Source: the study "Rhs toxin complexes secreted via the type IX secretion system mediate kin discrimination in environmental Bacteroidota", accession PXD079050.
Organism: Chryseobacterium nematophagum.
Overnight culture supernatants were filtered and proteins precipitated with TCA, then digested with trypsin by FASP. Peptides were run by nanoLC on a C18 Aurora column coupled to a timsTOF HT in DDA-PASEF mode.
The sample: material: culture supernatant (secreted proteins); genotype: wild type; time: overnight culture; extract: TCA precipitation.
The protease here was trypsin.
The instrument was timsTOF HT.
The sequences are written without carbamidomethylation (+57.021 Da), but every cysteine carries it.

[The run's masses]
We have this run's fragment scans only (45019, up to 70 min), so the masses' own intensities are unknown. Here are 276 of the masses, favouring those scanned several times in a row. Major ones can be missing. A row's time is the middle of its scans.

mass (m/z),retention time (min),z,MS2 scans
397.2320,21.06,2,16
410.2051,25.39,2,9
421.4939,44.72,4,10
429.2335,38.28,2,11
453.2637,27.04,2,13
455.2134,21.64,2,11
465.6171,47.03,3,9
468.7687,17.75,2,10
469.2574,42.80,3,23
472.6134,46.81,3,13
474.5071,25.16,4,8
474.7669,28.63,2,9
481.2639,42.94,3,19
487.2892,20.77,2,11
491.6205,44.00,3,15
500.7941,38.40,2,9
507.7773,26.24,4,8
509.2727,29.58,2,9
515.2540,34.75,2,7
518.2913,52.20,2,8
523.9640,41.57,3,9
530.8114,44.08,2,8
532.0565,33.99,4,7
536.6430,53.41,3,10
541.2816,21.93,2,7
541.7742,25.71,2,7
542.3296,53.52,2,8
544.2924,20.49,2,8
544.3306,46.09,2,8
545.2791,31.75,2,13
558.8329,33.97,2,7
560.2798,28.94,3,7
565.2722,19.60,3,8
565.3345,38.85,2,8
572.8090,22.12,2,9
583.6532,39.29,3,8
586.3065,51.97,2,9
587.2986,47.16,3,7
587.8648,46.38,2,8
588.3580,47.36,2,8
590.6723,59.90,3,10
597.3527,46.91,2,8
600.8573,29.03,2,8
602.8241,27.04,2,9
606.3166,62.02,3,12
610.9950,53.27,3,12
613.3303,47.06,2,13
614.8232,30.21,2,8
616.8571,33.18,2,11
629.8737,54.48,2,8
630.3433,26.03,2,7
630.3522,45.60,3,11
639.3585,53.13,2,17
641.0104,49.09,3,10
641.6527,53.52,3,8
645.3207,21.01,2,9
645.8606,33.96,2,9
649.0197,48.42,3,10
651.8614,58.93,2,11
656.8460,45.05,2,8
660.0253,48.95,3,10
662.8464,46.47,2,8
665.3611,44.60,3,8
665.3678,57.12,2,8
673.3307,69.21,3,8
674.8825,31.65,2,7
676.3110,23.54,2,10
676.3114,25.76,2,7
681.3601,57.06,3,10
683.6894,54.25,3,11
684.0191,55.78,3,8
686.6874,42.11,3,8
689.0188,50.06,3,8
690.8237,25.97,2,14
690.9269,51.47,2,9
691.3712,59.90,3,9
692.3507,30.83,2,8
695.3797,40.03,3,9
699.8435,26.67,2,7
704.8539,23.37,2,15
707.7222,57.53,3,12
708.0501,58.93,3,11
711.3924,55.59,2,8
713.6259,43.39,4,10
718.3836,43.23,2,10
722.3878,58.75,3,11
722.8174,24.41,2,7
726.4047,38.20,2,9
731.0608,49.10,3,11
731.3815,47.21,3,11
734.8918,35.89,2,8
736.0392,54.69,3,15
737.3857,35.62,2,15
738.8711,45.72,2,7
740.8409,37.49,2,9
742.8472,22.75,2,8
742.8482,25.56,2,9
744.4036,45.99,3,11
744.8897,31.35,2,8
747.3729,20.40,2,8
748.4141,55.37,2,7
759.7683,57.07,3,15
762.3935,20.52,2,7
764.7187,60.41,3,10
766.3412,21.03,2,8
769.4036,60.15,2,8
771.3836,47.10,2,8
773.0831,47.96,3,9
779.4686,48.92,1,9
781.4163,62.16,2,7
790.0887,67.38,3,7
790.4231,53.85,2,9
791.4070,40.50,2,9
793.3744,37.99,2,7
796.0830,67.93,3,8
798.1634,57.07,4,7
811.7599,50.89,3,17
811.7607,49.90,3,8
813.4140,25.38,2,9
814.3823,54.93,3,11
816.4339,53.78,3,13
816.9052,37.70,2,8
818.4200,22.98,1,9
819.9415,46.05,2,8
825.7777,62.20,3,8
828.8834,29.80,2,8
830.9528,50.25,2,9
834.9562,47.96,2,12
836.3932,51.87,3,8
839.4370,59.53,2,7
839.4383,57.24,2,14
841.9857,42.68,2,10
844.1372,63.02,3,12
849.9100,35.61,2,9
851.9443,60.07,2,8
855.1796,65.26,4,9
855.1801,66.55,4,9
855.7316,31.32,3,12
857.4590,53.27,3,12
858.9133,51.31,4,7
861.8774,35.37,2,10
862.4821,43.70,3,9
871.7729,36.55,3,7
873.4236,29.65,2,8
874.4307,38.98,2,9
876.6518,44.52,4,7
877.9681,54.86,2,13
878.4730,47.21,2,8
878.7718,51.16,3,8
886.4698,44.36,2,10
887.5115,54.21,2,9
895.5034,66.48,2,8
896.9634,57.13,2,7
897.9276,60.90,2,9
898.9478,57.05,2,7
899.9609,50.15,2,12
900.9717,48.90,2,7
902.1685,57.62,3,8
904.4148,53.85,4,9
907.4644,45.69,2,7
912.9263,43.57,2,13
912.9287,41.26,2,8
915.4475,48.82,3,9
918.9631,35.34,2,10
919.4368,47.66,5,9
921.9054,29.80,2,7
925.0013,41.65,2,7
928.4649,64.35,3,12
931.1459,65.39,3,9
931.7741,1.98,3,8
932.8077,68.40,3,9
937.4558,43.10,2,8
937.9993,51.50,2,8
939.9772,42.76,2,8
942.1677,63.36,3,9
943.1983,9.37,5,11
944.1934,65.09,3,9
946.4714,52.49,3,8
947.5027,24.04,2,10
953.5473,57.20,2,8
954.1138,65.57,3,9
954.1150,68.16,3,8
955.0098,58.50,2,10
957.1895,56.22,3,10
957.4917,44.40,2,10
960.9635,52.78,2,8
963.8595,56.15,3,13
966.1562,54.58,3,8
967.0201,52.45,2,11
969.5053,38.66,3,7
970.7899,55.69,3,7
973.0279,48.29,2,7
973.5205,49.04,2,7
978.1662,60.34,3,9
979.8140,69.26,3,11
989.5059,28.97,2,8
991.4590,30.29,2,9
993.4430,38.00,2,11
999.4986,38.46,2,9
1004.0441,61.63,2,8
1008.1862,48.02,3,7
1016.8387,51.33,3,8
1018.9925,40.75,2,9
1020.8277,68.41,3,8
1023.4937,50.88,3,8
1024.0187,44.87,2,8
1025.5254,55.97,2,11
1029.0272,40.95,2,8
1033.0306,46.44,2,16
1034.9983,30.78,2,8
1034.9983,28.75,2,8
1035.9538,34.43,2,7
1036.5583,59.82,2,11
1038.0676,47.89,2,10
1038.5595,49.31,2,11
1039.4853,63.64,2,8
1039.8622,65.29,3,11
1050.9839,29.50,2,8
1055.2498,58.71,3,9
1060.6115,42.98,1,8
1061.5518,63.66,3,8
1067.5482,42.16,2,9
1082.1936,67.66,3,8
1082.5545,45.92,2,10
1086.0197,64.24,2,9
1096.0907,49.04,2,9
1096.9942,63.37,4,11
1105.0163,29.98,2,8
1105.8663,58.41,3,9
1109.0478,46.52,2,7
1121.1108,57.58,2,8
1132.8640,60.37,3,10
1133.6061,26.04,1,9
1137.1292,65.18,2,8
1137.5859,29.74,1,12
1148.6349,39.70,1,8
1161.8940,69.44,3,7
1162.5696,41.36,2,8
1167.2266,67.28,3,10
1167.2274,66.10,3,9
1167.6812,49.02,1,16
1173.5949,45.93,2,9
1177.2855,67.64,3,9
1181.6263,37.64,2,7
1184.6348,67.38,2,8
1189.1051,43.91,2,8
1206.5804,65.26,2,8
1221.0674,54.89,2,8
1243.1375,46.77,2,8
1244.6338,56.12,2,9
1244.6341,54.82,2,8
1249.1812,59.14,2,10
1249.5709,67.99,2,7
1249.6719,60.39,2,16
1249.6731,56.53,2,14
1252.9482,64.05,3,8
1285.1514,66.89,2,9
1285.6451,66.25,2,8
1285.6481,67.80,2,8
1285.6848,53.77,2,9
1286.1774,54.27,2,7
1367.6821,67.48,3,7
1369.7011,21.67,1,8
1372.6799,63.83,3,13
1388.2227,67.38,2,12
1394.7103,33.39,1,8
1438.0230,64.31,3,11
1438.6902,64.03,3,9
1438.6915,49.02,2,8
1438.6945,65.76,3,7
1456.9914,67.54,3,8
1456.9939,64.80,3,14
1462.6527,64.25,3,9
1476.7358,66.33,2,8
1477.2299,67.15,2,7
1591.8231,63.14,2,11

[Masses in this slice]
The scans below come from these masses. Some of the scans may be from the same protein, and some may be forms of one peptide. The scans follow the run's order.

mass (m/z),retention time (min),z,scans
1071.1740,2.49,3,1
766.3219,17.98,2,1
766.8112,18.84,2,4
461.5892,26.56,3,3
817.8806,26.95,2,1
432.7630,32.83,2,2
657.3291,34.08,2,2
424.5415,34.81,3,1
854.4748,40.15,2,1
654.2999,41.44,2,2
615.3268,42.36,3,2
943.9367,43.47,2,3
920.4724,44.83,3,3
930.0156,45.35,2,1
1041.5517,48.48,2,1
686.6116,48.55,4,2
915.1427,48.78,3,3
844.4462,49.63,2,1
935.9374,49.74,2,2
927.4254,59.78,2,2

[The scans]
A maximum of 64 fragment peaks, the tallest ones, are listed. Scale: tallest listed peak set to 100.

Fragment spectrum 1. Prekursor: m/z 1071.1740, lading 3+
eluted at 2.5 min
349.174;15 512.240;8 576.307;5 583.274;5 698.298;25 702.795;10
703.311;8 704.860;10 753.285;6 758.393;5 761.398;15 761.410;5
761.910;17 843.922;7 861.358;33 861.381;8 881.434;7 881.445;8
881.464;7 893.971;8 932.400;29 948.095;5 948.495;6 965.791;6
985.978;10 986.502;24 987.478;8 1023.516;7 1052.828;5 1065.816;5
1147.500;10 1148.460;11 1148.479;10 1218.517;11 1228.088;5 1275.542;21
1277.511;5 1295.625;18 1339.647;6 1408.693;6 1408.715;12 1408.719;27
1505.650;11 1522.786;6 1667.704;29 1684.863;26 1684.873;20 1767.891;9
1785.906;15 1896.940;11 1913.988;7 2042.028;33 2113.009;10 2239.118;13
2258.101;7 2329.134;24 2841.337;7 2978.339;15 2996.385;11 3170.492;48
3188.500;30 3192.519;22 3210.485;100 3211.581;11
Assigned peaks: no ion series assigned
Peptide: none found
Part of the spectrum fits: LTTPNKTFNTQAIIYTQGASQAYDAYDSK, 3+, precursor 1070.85. Ions: 349.174: y(3); 583.274: y(5); 698.298: y(6); 861.358: y(7); 932.400: y(8); 1275.542: y(12)

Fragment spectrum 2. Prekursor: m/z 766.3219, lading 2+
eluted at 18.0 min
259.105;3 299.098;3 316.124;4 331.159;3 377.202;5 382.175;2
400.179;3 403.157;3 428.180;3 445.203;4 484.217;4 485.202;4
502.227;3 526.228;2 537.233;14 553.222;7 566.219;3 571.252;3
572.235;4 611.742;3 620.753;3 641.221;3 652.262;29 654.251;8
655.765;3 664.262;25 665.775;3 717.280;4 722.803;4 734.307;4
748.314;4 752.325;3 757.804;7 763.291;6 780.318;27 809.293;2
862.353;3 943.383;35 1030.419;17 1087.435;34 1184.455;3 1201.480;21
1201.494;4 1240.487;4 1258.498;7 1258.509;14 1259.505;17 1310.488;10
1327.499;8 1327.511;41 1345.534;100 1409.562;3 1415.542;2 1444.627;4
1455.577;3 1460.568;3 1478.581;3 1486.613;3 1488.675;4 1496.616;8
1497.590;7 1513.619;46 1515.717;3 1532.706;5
Assigned peaks: 377.202: y(3); 537.233: y(4); 652.262: y(5); 780.318: y(6); 943.383: y(7); 1030.419: y(8); 1087.435: y(9); 1201.480: y(10); 1258.498: y(11); 1345.534: y(12); 722.803: y(13) 2+; 331.159: b(4); 445.203: b(5); 502.227: b(6); 752.325: b(8); 763.291: y(6)-NH3; 1184.455: y(10)-NH3; 1240.487: y(11)-H2O; 620.753: y(11)-H2O 2+; 1327.511: y(12)-H2O; 664.262: y(12)-H2O 2+; 428.180: b(5)-NH3; 484.217: b(6)-H2O; 485.202: b(6)-NH3; 571.252: b(7)-H2O; 572.235: b(7)-NH3; 734.307: b(8)-H2O; 757.804: parent-NH3 2+; 259.105: internal SGN; 316.124: internal SGNG
Peptide: SVSGNGSYQDCTEK
How sure: 99%

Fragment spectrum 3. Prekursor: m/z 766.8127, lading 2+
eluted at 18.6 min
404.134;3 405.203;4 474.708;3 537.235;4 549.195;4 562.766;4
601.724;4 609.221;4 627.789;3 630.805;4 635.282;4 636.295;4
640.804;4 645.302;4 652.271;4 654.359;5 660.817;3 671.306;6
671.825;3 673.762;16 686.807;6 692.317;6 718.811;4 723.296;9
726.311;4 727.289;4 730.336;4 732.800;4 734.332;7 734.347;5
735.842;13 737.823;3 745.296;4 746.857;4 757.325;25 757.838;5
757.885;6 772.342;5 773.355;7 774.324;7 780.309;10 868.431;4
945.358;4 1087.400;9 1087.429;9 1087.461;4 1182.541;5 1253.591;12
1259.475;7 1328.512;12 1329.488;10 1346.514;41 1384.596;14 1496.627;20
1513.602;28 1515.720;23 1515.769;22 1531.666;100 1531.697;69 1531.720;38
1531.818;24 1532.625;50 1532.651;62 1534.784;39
Relative to scan 2, the neutral mass is about 0.98 Da heavier. The peaks in common include that scan's y(4), y(5), y(6) and y(9). Shifted by that mass, divided by the ion's charge: that scan's y(11) to 1259.475, y(12) to 1346.514, y(13) 2+ to 723.296.
Assigned peaks: 537.235: y(4); 652.271: y(5); 780.309: y(6); 1087.429: y(9); 601.724: y(10) 2+; 1259.475: y(11); 1346.514: y(12); 673.762: y(12) 2+; 723.296: y(13) 2+; 1328.512: y(12)-H2O; 1329.488: y(12)-NH3
Peptide: SVSGN(+0.98)GSYQDCTEK
How sure: 98%

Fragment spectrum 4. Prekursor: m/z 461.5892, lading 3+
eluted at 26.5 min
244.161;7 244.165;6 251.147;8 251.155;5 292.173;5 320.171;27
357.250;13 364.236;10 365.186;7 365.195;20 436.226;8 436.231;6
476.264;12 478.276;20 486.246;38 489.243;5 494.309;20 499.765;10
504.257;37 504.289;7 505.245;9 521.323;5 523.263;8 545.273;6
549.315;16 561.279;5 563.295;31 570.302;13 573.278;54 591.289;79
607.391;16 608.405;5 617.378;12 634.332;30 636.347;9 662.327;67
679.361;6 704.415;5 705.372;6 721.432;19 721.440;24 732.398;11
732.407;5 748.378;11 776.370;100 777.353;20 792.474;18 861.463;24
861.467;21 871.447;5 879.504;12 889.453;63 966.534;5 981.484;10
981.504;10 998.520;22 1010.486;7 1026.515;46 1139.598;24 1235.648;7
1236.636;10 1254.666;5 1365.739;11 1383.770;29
Assigned peaks: no ion series assigned
Peptide: no confident match

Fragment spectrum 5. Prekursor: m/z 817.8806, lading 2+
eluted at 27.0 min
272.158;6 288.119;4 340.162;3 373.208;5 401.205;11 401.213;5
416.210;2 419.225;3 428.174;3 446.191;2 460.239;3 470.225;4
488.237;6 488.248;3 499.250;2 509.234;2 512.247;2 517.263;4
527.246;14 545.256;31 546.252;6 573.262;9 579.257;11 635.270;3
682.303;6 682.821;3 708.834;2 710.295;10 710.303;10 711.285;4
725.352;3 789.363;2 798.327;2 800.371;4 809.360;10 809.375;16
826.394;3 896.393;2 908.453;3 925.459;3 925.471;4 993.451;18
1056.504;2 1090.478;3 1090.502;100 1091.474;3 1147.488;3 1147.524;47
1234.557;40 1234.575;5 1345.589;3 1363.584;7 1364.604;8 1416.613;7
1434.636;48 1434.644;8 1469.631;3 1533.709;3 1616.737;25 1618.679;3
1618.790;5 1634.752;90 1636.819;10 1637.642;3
Assigned peaks: 419.225: y(4); 579.257: y(5); 710.295: y(6); 809.360: y(7); 896.393: y(8); 993.451: y(9); 1090.502: y(10); 1147.524: y(11); 1234.557: y(12); 1363.584: y(13); 682.303: y(13) 2+; 1434.636: y(14); 1533.709: y(15); 272.158: b(3); 401.205: b(4); 488.237: b(5); 545.256: b(6); 826.394: b(9); 925.459: b(10); 1056.504: b(11); 401.213: y(4)-H2O; 1345.589: y(13)-H2O; 1416.613: y(14)-H2O; 470.225: b(5)-H2O; 527.246: b(6)-H2O; 373.208: a(4); 460.239: a(5); 517.263: a(6); 1634.752: parent; 288.119: internal AES
Peptide: TVAESGPPSVMCGSQK
How sure: 99%

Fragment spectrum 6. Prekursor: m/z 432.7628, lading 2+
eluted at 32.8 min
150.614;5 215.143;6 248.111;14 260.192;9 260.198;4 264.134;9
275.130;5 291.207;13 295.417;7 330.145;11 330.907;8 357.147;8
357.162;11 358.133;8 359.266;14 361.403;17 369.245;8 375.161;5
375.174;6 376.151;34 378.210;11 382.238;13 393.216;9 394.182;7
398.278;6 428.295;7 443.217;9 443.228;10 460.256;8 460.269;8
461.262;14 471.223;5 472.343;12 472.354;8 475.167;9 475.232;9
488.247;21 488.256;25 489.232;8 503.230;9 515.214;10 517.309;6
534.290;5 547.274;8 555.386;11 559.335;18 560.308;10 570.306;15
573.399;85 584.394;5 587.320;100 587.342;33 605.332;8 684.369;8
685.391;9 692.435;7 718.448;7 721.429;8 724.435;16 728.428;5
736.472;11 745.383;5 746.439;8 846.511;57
Assigned peaks: 260.198: y(2); 359.266: y(3); 472.354: y(4); 573.399: y(5); 736.472: y(6); 605.332: b(5); 555.386: y(5)-H2O; 718.448: y(6)-H2O; 375.174: b(3)-H2O; 376.151: b(3)-NH3; 488.247: b(4)-H2O; 489.232: b(4)-NH3; 587.320: b(5)-H2O; 264.134: a(2)
Peptide: QYTLVLK
How sure: 99%

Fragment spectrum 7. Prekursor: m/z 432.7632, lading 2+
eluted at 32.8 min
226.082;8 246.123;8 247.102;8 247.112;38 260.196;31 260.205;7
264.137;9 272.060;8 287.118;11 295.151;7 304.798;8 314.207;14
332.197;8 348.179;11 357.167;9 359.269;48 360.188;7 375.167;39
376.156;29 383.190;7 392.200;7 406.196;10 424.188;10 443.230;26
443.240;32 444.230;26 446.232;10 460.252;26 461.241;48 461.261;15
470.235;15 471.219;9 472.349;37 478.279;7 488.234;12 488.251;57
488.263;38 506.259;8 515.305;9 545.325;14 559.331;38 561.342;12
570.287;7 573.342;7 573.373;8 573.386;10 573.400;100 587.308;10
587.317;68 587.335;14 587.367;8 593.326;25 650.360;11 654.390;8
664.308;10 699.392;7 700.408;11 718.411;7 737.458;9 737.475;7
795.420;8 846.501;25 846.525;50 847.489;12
The same precursor as scan 6 and at about the same time. Recurring here: that scan's y(2), y(3), y(4) and y(5).
Assigned peaks: 260.196: y(2); 359.269: y(3); 472.349: y(4); 573.400: y(5); 506.259: b(4); 718.411: b(6); 375.167: b(3)-H2O; 488.251: b(4)-H2O; 587.317: b(5)-H2O; 700.408: b(6)-H2O; 264.137: a(2); 314.207: internal TLV
Peptide: QYTLVLK
How sure: 98%

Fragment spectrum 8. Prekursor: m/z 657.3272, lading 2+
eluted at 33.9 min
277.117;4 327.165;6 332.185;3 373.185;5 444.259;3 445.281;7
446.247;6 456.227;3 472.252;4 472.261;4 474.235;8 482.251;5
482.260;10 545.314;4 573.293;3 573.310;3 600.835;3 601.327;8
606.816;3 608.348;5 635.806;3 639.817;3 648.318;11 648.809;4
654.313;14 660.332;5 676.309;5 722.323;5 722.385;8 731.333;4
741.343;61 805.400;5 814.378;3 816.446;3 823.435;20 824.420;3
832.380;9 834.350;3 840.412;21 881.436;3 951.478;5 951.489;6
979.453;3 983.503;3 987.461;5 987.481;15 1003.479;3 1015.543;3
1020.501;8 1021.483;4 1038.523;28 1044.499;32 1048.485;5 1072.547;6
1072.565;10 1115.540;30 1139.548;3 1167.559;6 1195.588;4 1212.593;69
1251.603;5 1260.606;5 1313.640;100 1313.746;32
Assigned peaks: 482.260: y(4); 654.313: y(6); 741.343: y(7); 840.412: y(8); 987.481: y(9); 1044.499: y(10); 1115.540: y(11); 1212.593: y(12); 327.165: b(4); 474.235: b(5); 573.310: b(6); 660.332: b(7); 832.380: b(9); 979.453: b(10); 456.227: b(5)-H2O; 814.378: b(9)-H2O; 1048.485: b(11)-H2O; 648.318: parent-H2O 2+; 648.809: parent-NH3 2+; 1313.640: parent; 373.185: internal PAGF; 472.252: internal PAGFV
Peptide: TPAGFVSGDFSTK
How sure: 99%

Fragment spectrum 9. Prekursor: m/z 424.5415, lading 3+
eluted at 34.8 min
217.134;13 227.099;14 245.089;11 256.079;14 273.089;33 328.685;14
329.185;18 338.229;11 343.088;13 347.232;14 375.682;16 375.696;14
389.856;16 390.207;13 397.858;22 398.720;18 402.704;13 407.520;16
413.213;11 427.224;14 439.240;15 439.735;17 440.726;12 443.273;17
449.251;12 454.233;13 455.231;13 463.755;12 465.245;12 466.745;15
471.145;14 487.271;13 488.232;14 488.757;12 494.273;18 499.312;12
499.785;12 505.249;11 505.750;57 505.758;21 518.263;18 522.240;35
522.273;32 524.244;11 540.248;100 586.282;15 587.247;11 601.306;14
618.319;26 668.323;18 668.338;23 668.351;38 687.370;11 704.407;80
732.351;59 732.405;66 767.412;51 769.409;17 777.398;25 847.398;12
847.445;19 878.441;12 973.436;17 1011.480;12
Assigned peaks: 540.248: y(4); 668.338: y(5); 767.412: y(6); 505.750: y(8) 2+; 847.398: b(7); 522.240: y(4)-H2O; 375.696: y(6)-NH3 2+; 878.441: y(7)-NH3; 439.240: y(7)-H2O 2+; 245.089: b(2)-NH3; 587.247: b(5)-NH3
Peptide: NFDQVKDFMK
How sure: 99%

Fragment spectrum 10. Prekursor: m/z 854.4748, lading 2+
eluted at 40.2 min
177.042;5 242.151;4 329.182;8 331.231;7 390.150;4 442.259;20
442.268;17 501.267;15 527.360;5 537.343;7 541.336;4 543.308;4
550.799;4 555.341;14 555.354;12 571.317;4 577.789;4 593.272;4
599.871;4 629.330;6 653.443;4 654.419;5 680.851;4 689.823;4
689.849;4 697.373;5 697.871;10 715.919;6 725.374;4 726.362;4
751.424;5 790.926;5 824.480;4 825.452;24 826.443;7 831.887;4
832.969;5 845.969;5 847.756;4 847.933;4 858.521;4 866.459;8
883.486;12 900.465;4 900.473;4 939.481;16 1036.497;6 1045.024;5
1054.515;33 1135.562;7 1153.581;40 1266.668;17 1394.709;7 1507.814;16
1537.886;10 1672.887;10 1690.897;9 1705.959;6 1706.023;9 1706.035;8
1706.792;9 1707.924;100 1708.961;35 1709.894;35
Assigned peaks: no ion series assigned
Peptide: unassigned

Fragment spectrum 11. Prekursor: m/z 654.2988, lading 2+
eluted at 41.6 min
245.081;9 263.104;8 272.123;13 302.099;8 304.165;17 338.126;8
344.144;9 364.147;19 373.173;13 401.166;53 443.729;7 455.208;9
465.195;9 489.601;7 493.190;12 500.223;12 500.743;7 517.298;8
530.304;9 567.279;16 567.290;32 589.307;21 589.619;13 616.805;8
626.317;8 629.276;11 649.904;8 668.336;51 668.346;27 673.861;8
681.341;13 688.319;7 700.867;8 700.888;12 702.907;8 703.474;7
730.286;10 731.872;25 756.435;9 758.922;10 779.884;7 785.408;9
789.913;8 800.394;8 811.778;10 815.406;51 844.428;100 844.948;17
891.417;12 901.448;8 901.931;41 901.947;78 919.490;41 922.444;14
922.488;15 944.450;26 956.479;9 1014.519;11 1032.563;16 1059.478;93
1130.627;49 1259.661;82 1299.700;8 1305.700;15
Assigned peaks: 567.290: y(5); 668.336: y(6); 815.406: y(7); 944.450: y(8); 1059.478: y(9); 364.147: b(3); 493.190: b(4); 465.195: a(4)
Peptide: TFDEFTGFTSR
How sure: 99%
Looks chimeric with: VGDEVEAEVLTLDREER, 3+, precursor 653.66. Ions: 272.123: b(3); 401.166: b(4); 589.307: y(4); 629.276: b(6); 1259.661: y(10)

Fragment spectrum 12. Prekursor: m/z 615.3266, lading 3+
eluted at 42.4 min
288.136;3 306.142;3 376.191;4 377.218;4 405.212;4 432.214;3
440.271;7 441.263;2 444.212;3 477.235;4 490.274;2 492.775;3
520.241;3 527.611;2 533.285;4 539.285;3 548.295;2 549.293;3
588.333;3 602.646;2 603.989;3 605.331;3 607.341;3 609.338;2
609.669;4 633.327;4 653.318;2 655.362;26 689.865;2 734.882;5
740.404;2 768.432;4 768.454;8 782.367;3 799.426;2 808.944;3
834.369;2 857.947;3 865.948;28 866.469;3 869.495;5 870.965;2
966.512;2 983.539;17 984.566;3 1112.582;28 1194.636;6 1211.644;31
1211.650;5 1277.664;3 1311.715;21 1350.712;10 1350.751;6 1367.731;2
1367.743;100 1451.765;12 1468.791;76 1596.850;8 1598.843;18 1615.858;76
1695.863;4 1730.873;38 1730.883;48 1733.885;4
Assigned peaks: no ion series assigned
Peptide: unidentified

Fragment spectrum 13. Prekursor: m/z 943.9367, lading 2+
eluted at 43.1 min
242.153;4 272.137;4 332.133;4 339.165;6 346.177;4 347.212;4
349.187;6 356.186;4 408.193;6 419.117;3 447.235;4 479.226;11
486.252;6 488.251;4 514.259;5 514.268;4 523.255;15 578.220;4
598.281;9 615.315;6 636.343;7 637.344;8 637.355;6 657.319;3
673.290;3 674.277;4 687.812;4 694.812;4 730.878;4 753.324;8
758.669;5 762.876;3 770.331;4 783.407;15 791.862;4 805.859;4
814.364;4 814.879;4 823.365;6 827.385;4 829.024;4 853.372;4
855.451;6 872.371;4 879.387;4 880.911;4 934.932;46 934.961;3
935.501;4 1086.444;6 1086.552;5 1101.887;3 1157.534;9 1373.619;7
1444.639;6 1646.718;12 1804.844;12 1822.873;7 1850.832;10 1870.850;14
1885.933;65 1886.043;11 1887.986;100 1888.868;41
Assigned peaks: 523.255: y(5); 636.343: y(6); 783.407: y(7); 1157.534: y(11); 1373.619: y(13); 1444.639: y(14); 823.365: y(17) 2+; 242.153: b(2); 356.186: b(4); 514.259: b(6); 615.315: b(7); 814.364: y(17)-H2O 2+; 339.165: b(4)-NH3; 598.281: b(7)-NH3; 770.331: b(9)-NH3; 1086.444: b(12)-H2O; 934.932: parent-H2O 2+
Peptide: QIGGSATDGMDAFLGTM(+15.99)AK
How sure: 99%

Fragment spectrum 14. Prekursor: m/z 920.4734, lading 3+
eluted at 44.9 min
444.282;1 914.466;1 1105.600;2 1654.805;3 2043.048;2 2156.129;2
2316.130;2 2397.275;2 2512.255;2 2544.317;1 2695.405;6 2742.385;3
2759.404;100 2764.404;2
Assigned peaks: 444.282: y(4); 1105.600: y(10); 2043.048: y(18); 2156.129: y(19); 2397.275: y(22); 2544.317: y(23); 1654.805: b(15); 2316.130: b(21); 2512.255: b(23); 914.466: parent-H2O 3+; 2759.404: parent
Peptide: TNM(+15.99)GAIIHYTAINTHPGFFNVPVTK
How sure: 90%

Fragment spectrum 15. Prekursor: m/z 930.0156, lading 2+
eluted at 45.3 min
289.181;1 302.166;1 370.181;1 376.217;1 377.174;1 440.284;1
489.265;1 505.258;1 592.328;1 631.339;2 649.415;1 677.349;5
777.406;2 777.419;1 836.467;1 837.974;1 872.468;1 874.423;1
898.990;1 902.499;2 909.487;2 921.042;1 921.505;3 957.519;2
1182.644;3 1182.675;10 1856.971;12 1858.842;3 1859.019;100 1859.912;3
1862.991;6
Assigned peaks: 376.217: y(4); 505.258: y(5); 957.519: y(9); 1182.675: y(11); 302.166: b(3); 677.349: b(6); 902.499: b(8); 777.406: b(14)-NH3 2+; 921.505: parent-NH3 2+; 1859.019: parent
Peptide: TSIFLDPKPELIESAAK
How sure: 90%

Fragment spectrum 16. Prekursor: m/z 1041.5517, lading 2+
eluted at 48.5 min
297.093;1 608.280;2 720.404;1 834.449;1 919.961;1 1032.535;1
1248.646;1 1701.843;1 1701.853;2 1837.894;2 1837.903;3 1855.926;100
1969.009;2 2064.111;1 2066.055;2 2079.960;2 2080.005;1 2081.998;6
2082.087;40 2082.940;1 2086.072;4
Assigned peaks: 1248.646: y(11); 1701.843: y(16); 1855.926: y(18); 1969.009: y(19); 720.404: b(8); 834.449: b(9); 1837.903: y(18)-H2O; 919.961: y(18)-NH3 2+; 1032.535: parent-H2O 2+; 2082.087: parent
Peptide: IIPGPGNANPNTLDEFIATK
How sure: 90%

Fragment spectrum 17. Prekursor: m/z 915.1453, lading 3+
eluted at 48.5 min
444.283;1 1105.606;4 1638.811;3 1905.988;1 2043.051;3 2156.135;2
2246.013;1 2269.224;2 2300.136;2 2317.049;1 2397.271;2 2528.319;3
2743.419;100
Against scan 14, the neutral mass is about 15.98 Da lighter. Shared peaks include scan 14's y(4), y(10), y(18), y(19) and y(22). Shifted by that mass: scan 14's b(15) to 1638.811, b(21) to 2300.136, y(23) to 2528.319.
Assigned peaks: 444.283: y(4); 1105.606: y(10); 1905.988: y(17); 2043.051: y(18); 2156.135: y(19); 2269.224: y(20); 2397.271: y(22); 2528.319: y(23); 1638.811: b(15); 2300.136: b(21); 2743.419: parent
Peptide: TNMGAIIHYTAINTHPGFFNVPVTK
How sure: 90%

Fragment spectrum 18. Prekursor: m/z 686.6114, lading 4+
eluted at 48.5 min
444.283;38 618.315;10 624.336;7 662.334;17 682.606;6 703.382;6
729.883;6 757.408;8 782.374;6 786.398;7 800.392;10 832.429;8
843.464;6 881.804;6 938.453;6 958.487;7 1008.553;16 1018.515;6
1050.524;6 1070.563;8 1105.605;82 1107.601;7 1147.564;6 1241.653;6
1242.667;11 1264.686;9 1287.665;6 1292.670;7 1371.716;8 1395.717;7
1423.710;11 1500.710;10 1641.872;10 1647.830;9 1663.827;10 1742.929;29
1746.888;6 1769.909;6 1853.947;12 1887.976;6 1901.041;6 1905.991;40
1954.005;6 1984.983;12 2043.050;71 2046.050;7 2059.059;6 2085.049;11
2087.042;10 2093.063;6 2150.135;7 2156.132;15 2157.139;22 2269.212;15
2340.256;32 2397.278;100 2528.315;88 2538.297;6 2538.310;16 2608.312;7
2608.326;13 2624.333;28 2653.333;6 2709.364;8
Same neutral mass as scan 17, in a different charge state and at about the same time. Shared peaks include scan 17's y(4), y(10), y(17), y(18), y(19), y(20), y(22) and y(23).
Assigned peaks: 444.283: y(4); 1008.553: y(9); 1105.605: y(10); 1242.667: y(11); 1641.872: y(15); 1742.929: y(16); 1905.991: y(17); 2043.050: y(18); 2156.132: y(19); 2269.212: y(20); 2340.256: y(21); 2397.278: y(22); 2528.315: y(23); 1887.976: y(17)-H2O; 2624.333: y(24)-H2O; 662.334: internal PGFFNV; 2157.139: y(19) iso1
Peptide: TNMGAIIHYTAINTHPGFFNVPVTK
How sure: 99%

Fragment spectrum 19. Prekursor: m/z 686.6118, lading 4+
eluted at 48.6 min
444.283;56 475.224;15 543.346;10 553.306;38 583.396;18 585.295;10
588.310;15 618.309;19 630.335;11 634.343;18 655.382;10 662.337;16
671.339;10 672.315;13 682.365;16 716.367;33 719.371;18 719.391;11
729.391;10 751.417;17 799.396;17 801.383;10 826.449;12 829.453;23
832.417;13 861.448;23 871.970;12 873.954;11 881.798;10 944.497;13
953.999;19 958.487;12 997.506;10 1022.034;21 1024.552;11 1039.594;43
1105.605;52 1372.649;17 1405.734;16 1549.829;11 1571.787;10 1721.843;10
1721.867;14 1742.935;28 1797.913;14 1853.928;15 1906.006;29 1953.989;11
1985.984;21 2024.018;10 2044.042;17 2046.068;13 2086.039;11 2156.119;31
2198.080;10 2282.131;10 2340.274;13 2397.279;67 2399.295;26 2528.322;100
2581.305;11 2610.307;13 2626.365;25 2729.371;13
Same precursor as scan 18 and at about the same time. Shared peaks include scan 18's y(4), y(10), y(16), y(17), y(19), y(21), y(22) and y(23).
Assigned peaks: 444.283: y(4); 543.346: y(5); 1105.605: y(10); 553.306: y(10) 2+; 729.391: y(13) 2+; 1742.935: y(16); 871.970: y(16) 2+; 1906.006: y(17); 1022.034: y(18) 2+; 2156.119: y(19); 719.371: y(19) 3+; 2340.274: y(21); 2397.279: y(22); 2528.322: y(23); 944.497: y(17)-H2O 2+; 2282.131: b(21)-H2O
Peptide: TNMGAIIHYTAINTHPGFFNVPVTK
How sure: 90%

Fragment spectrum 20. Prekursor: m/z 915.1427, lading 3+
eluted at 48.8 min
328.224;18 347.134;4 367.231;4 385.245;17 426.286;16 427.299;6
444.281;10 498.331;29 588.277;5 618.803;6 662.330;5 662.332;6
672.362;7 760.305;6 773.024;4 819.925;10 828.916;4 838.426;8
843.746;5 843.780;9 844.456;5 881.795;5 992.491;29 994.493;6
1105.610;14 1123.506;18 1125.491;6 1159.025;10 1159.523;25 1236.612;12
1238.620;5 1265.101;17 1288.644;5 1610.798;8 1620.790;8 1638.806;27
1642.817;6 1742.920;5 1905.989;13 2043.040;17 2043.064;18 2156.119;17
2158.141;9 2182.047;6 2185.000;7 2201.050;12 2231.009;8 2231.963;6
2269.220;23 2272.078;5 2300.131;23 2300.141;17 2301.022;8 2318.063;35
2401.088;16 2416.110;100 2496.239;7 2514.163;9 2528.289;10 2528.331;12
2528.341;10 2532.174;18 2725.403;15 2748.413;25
The same precursor as scan 17 and at about the same time. Recurring here: scan 17's b(21), y(4), y(10), y(17), y(18), y(19), y(20) and y(23).
Assigned peaks: 444.281: y(4); 1105.610: y(10); 672.362: y(12) 2+; 1742.920: y(16); 1905.989: y(17); 2043.040: y(18); 2156.119: y(19); 2269.220: y(20); 2528.331: y(23); 347.134: b(3); 588.277: b(6); 838.426: b(8); 1638.806: b(15); 2201.050: b(20); 2300.131: b(21); 2496.239: b(23); 1620.790: b(15)-H2O; 662.330: internal PGFFNV
Peptide: TNMGAIIHYTAINTHPGFFNVPVTK
How sure: 99%
Looks chimeric with: TLIVAPYTTHCYSPFPTQCLM(+15.99)VK, 3+, precursor 915.11. Ions: 328.224: b(3); 498.331: b(5); 992.491: y(8); 1236.612: y(10); 2416.110: y(20)

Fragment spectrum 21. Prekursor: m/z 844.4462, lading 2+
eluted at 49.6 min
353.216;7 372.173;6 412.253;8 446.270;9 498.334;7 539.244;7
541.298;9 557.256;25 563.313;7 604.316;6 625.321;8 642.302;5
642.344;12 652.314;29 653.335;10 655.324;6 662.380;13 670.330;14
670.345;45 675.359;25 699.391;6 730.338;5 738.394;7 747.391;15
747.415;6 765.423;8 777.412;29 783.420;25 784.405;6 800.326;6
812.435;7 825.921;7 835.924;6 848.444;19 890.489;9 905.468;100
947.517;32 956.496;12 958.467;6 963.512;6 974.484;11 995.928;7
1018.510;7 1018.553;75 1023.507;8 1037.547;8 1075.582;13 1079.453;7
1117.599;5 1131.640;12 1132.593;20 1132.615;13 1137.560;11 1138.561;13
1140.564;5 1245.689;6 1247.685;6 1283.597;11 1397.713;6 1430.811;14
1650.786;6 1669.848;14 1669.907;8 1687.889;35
Assigned peaks: 446.270: y(4); 747.391: y(7); 848.444: y(8); 905.468: y(9); 1018.553: y(10); 1131.640: y(11); 1245.689: y(12); 372.173: b(3); 557.256: b(5); 670.345: b(6); 783.420: b(7); 539.244: b(5)-H2O; 765.423: b(7)-H2O; 642.344: a(6); 835.924: parent-NH3 2+; 1687.889: parent; 412.253: internal IANI
Peptide: EEIANIIGTATESAIR
How sure: 99%
Looks chimeric with: LGVTNPGTAYYM(+15.99)LGGAGLDVTSVTR, 3+, precursor 843.77. Ions: 563.313: y(5); 662.380: y(6); 777.412: y(7); 890.489: y(8); 947.517: y(9); 1132.593: y(12); 1137.560: b(11)

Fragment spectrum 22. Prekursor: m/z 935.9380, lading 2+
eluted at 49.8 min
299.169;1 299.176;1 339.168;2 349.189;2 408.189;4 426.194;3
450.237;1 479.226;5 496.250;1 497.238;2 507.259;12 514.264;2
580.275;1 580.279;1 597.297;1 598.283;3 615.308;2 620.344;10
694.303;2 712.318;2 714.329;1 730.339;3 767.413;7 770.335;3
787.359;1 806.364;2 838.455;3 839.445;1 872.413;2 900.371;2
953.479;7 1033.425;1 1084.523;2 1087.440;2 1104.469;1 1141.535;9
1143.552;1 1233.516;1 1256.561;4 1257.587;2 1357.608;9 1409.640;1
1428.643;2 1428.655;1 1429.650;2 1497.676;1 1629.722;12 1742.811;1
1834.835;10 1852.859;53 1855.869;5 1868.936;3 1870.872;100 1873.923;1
Relative to scan 13, this peptide measures about 16.00 Da lighter. Shared peaks include scan 13's b(6) and b(7). Moved by the same mass: that scan's y(5) to 507.259, y(6) to 620.344, y(7) to 767.413, y(11) to 1141.535, y(13) to 1357.608.
Assigned peaks: 349.189: y(3); 450.237: y(4); 507.259: y(5); 620.344: y(6); 767.413: y(7); 838.455: y(8); 953.479: y(9); 1084.523: y(10); 1141.535: y(11); 1256.561: y(12); 1357.608: y(13); 1428.655: y(14); 1629.722: y(17); 1742.811: y(18); 299.169: b(3); 514.264: b(6); 615.308: b(7); 730.339: b(8); 787.359: b(9); 1033.425: b(11); 1104.469: b(12); 1497.676: y(15)-H2O; 806.364: y(17)-H2O 2+; 339.168: b(4)-NH3; 426.194: b(5)-NH3; 496.250: b(6)-H2O; 497.238: b(6)-NH3; 597.297: b(7)-H2O; 598.283: b(7)-NH3; 712.318: b(8)-H2O; 770.335: b(9)-NH3; 1087.440: b(12)-NH3; 1233.516: b(13)-H2O; 1870.872: parent; 1429.650: y(14) iso1
Peptide: QIGGSATDGMDAFLGTMAK
How sure: 99%

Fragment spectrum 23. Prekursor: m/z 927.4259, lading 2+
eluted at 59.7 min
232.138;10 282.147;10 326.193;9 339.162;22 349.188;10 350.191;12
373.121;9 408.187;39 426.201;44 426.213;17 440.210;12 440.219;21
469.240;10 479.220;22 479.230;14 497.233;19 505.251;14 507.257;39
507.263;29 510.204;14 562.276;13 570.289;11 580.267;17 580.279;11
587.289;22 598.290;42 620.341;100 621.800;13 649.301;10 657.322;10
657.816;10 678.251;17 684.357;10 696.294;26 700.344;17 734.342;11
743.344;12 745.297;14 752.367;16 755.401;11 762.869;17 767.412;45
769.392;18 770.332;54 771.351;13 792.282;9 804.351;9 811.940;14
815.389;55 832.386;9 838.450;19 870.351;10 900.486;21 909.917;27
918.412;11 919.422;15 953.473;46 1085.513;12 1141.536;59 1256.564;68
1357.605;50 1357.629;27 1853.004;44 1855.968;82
Against scan 22, the neutral mass is about 17.02 Da lighter. Shared peaks include scan 22's y(5), y(6), y(7), y(8), y(9), y(11), y(12) and y(13). Shifted by that mass: that scan's b(3) to 282.147, b(6) to 497.233, b(7) to 598.290, b(9) to 770.332.
Assigned peaks: 349.188: y(3); 507.257: y(5); 620.341: y(6); 767.412: y(7); 838.450: y(8); 953.473: y(9); 1141.536: y(11); 1256.564: y(12); 1357.605: y(13); 282.147: b(3); 339.162: b(4); 426.201: b(5); 497.233: b(6); 598.290: b(7); 770.332: b(9); 562.276: y(11)-H2O 2+; 408.187: b(5)-H2O; 479.220: b(6)-H2O; 580.267: b(7)-H2O; 696.294: b(8)-NH3; 469.240: a(6); 570.289: a(7); 918.412: parent-H2O 2+
Peptide: (-17.03)-QIGGSATDGMDAFLGTMAK
How sure: 99%

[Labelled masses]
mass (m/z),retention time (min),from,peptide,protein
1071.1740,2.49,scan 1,unlabelled,-
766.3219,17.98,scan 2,SVSGNGSYQDCTEK,Thiol-activated cytolysin (A0A3M7LD21)
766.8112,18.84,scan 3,SVSGN(+0.98)GSYQDCTEK,Thiol-activated cytolysin (A0A3M7LD21)
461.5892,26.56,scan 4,unlabelled,-
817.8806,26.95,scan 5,TVAESGPPSVMCGSQK,Uncharacterized protein (A0A3M7LDF6)
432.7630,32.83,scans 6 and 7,QYTLVLK,Thiol-activated cytolysin (A0A3M7LD21)
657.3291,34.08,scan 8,TPAGFVSGDFSTK,Thiol-activated cytolysin (A0A3M7LD21)
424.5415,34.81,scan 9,NFDQVKDFMK,Thiol-activated cytolysin (A0A3M7LD21)
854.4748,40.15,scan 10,unlabelled,-
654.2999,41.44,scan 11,TFDEFTGFTSR,Thiol-activated cytolysin (A0A3M7LD21)
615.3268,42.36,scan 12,unlabelled,-
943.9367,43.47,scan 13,QIGGSATDGMDAFLGTM(+15.99)AK,Thiol-activated cytolysin (A0A3M7LD21)
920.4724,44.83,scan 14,TNM(+15.99)GAIIHYTAINTHPGFFNVPVTK,Thiol-activated cytolysin (A0A3M7LD21)
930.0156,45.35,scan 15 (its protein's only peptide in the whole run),TSIFLDPKPELIESAAK,pdxJ (rests on one peptide)
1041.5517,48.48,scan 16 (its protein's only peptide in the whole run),IIPGPGNANPNTLDEFIATK,menD (rests on one peptide)
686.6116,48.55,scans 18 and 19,TNMGAIIHYTAINTHPGFFNVPVTK,Thiol-activated cytolysin (A0A3M7LD21)
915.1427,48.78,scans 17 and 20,TNMGAIIHYTAINTHPGFFNVPVTK,Thiol-activated cytolysin (A0A3M7LD21)
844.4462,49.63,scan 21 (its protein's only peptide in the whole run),EEIANIIGTATESAIR,Crp/Fnr family transcriptional regulator (A0A3M7TE15) (rests on one peptide)
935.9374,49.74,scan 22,QIGGSATDGMDAFLGTMAK,Thiol-activated cytolysin (A0A3M7LD21)
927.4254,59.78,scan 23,(-17.03)-QIGGSATDGMDAFLGTMAK,Thiol-activated cytolysin (A0A3M7LD21)

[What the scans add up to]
- Scans 2, 3, 6, 7, 8, 9, 11, 13, 14, 17, 18, 19, 20, 22 and 23: 7 peptides of Thiol-activated cytolysin (D1632_06860, A0A3M7LD21). These scans cover residues 80-90, 288-300, 314-342 and 350-395 of its 537 residues.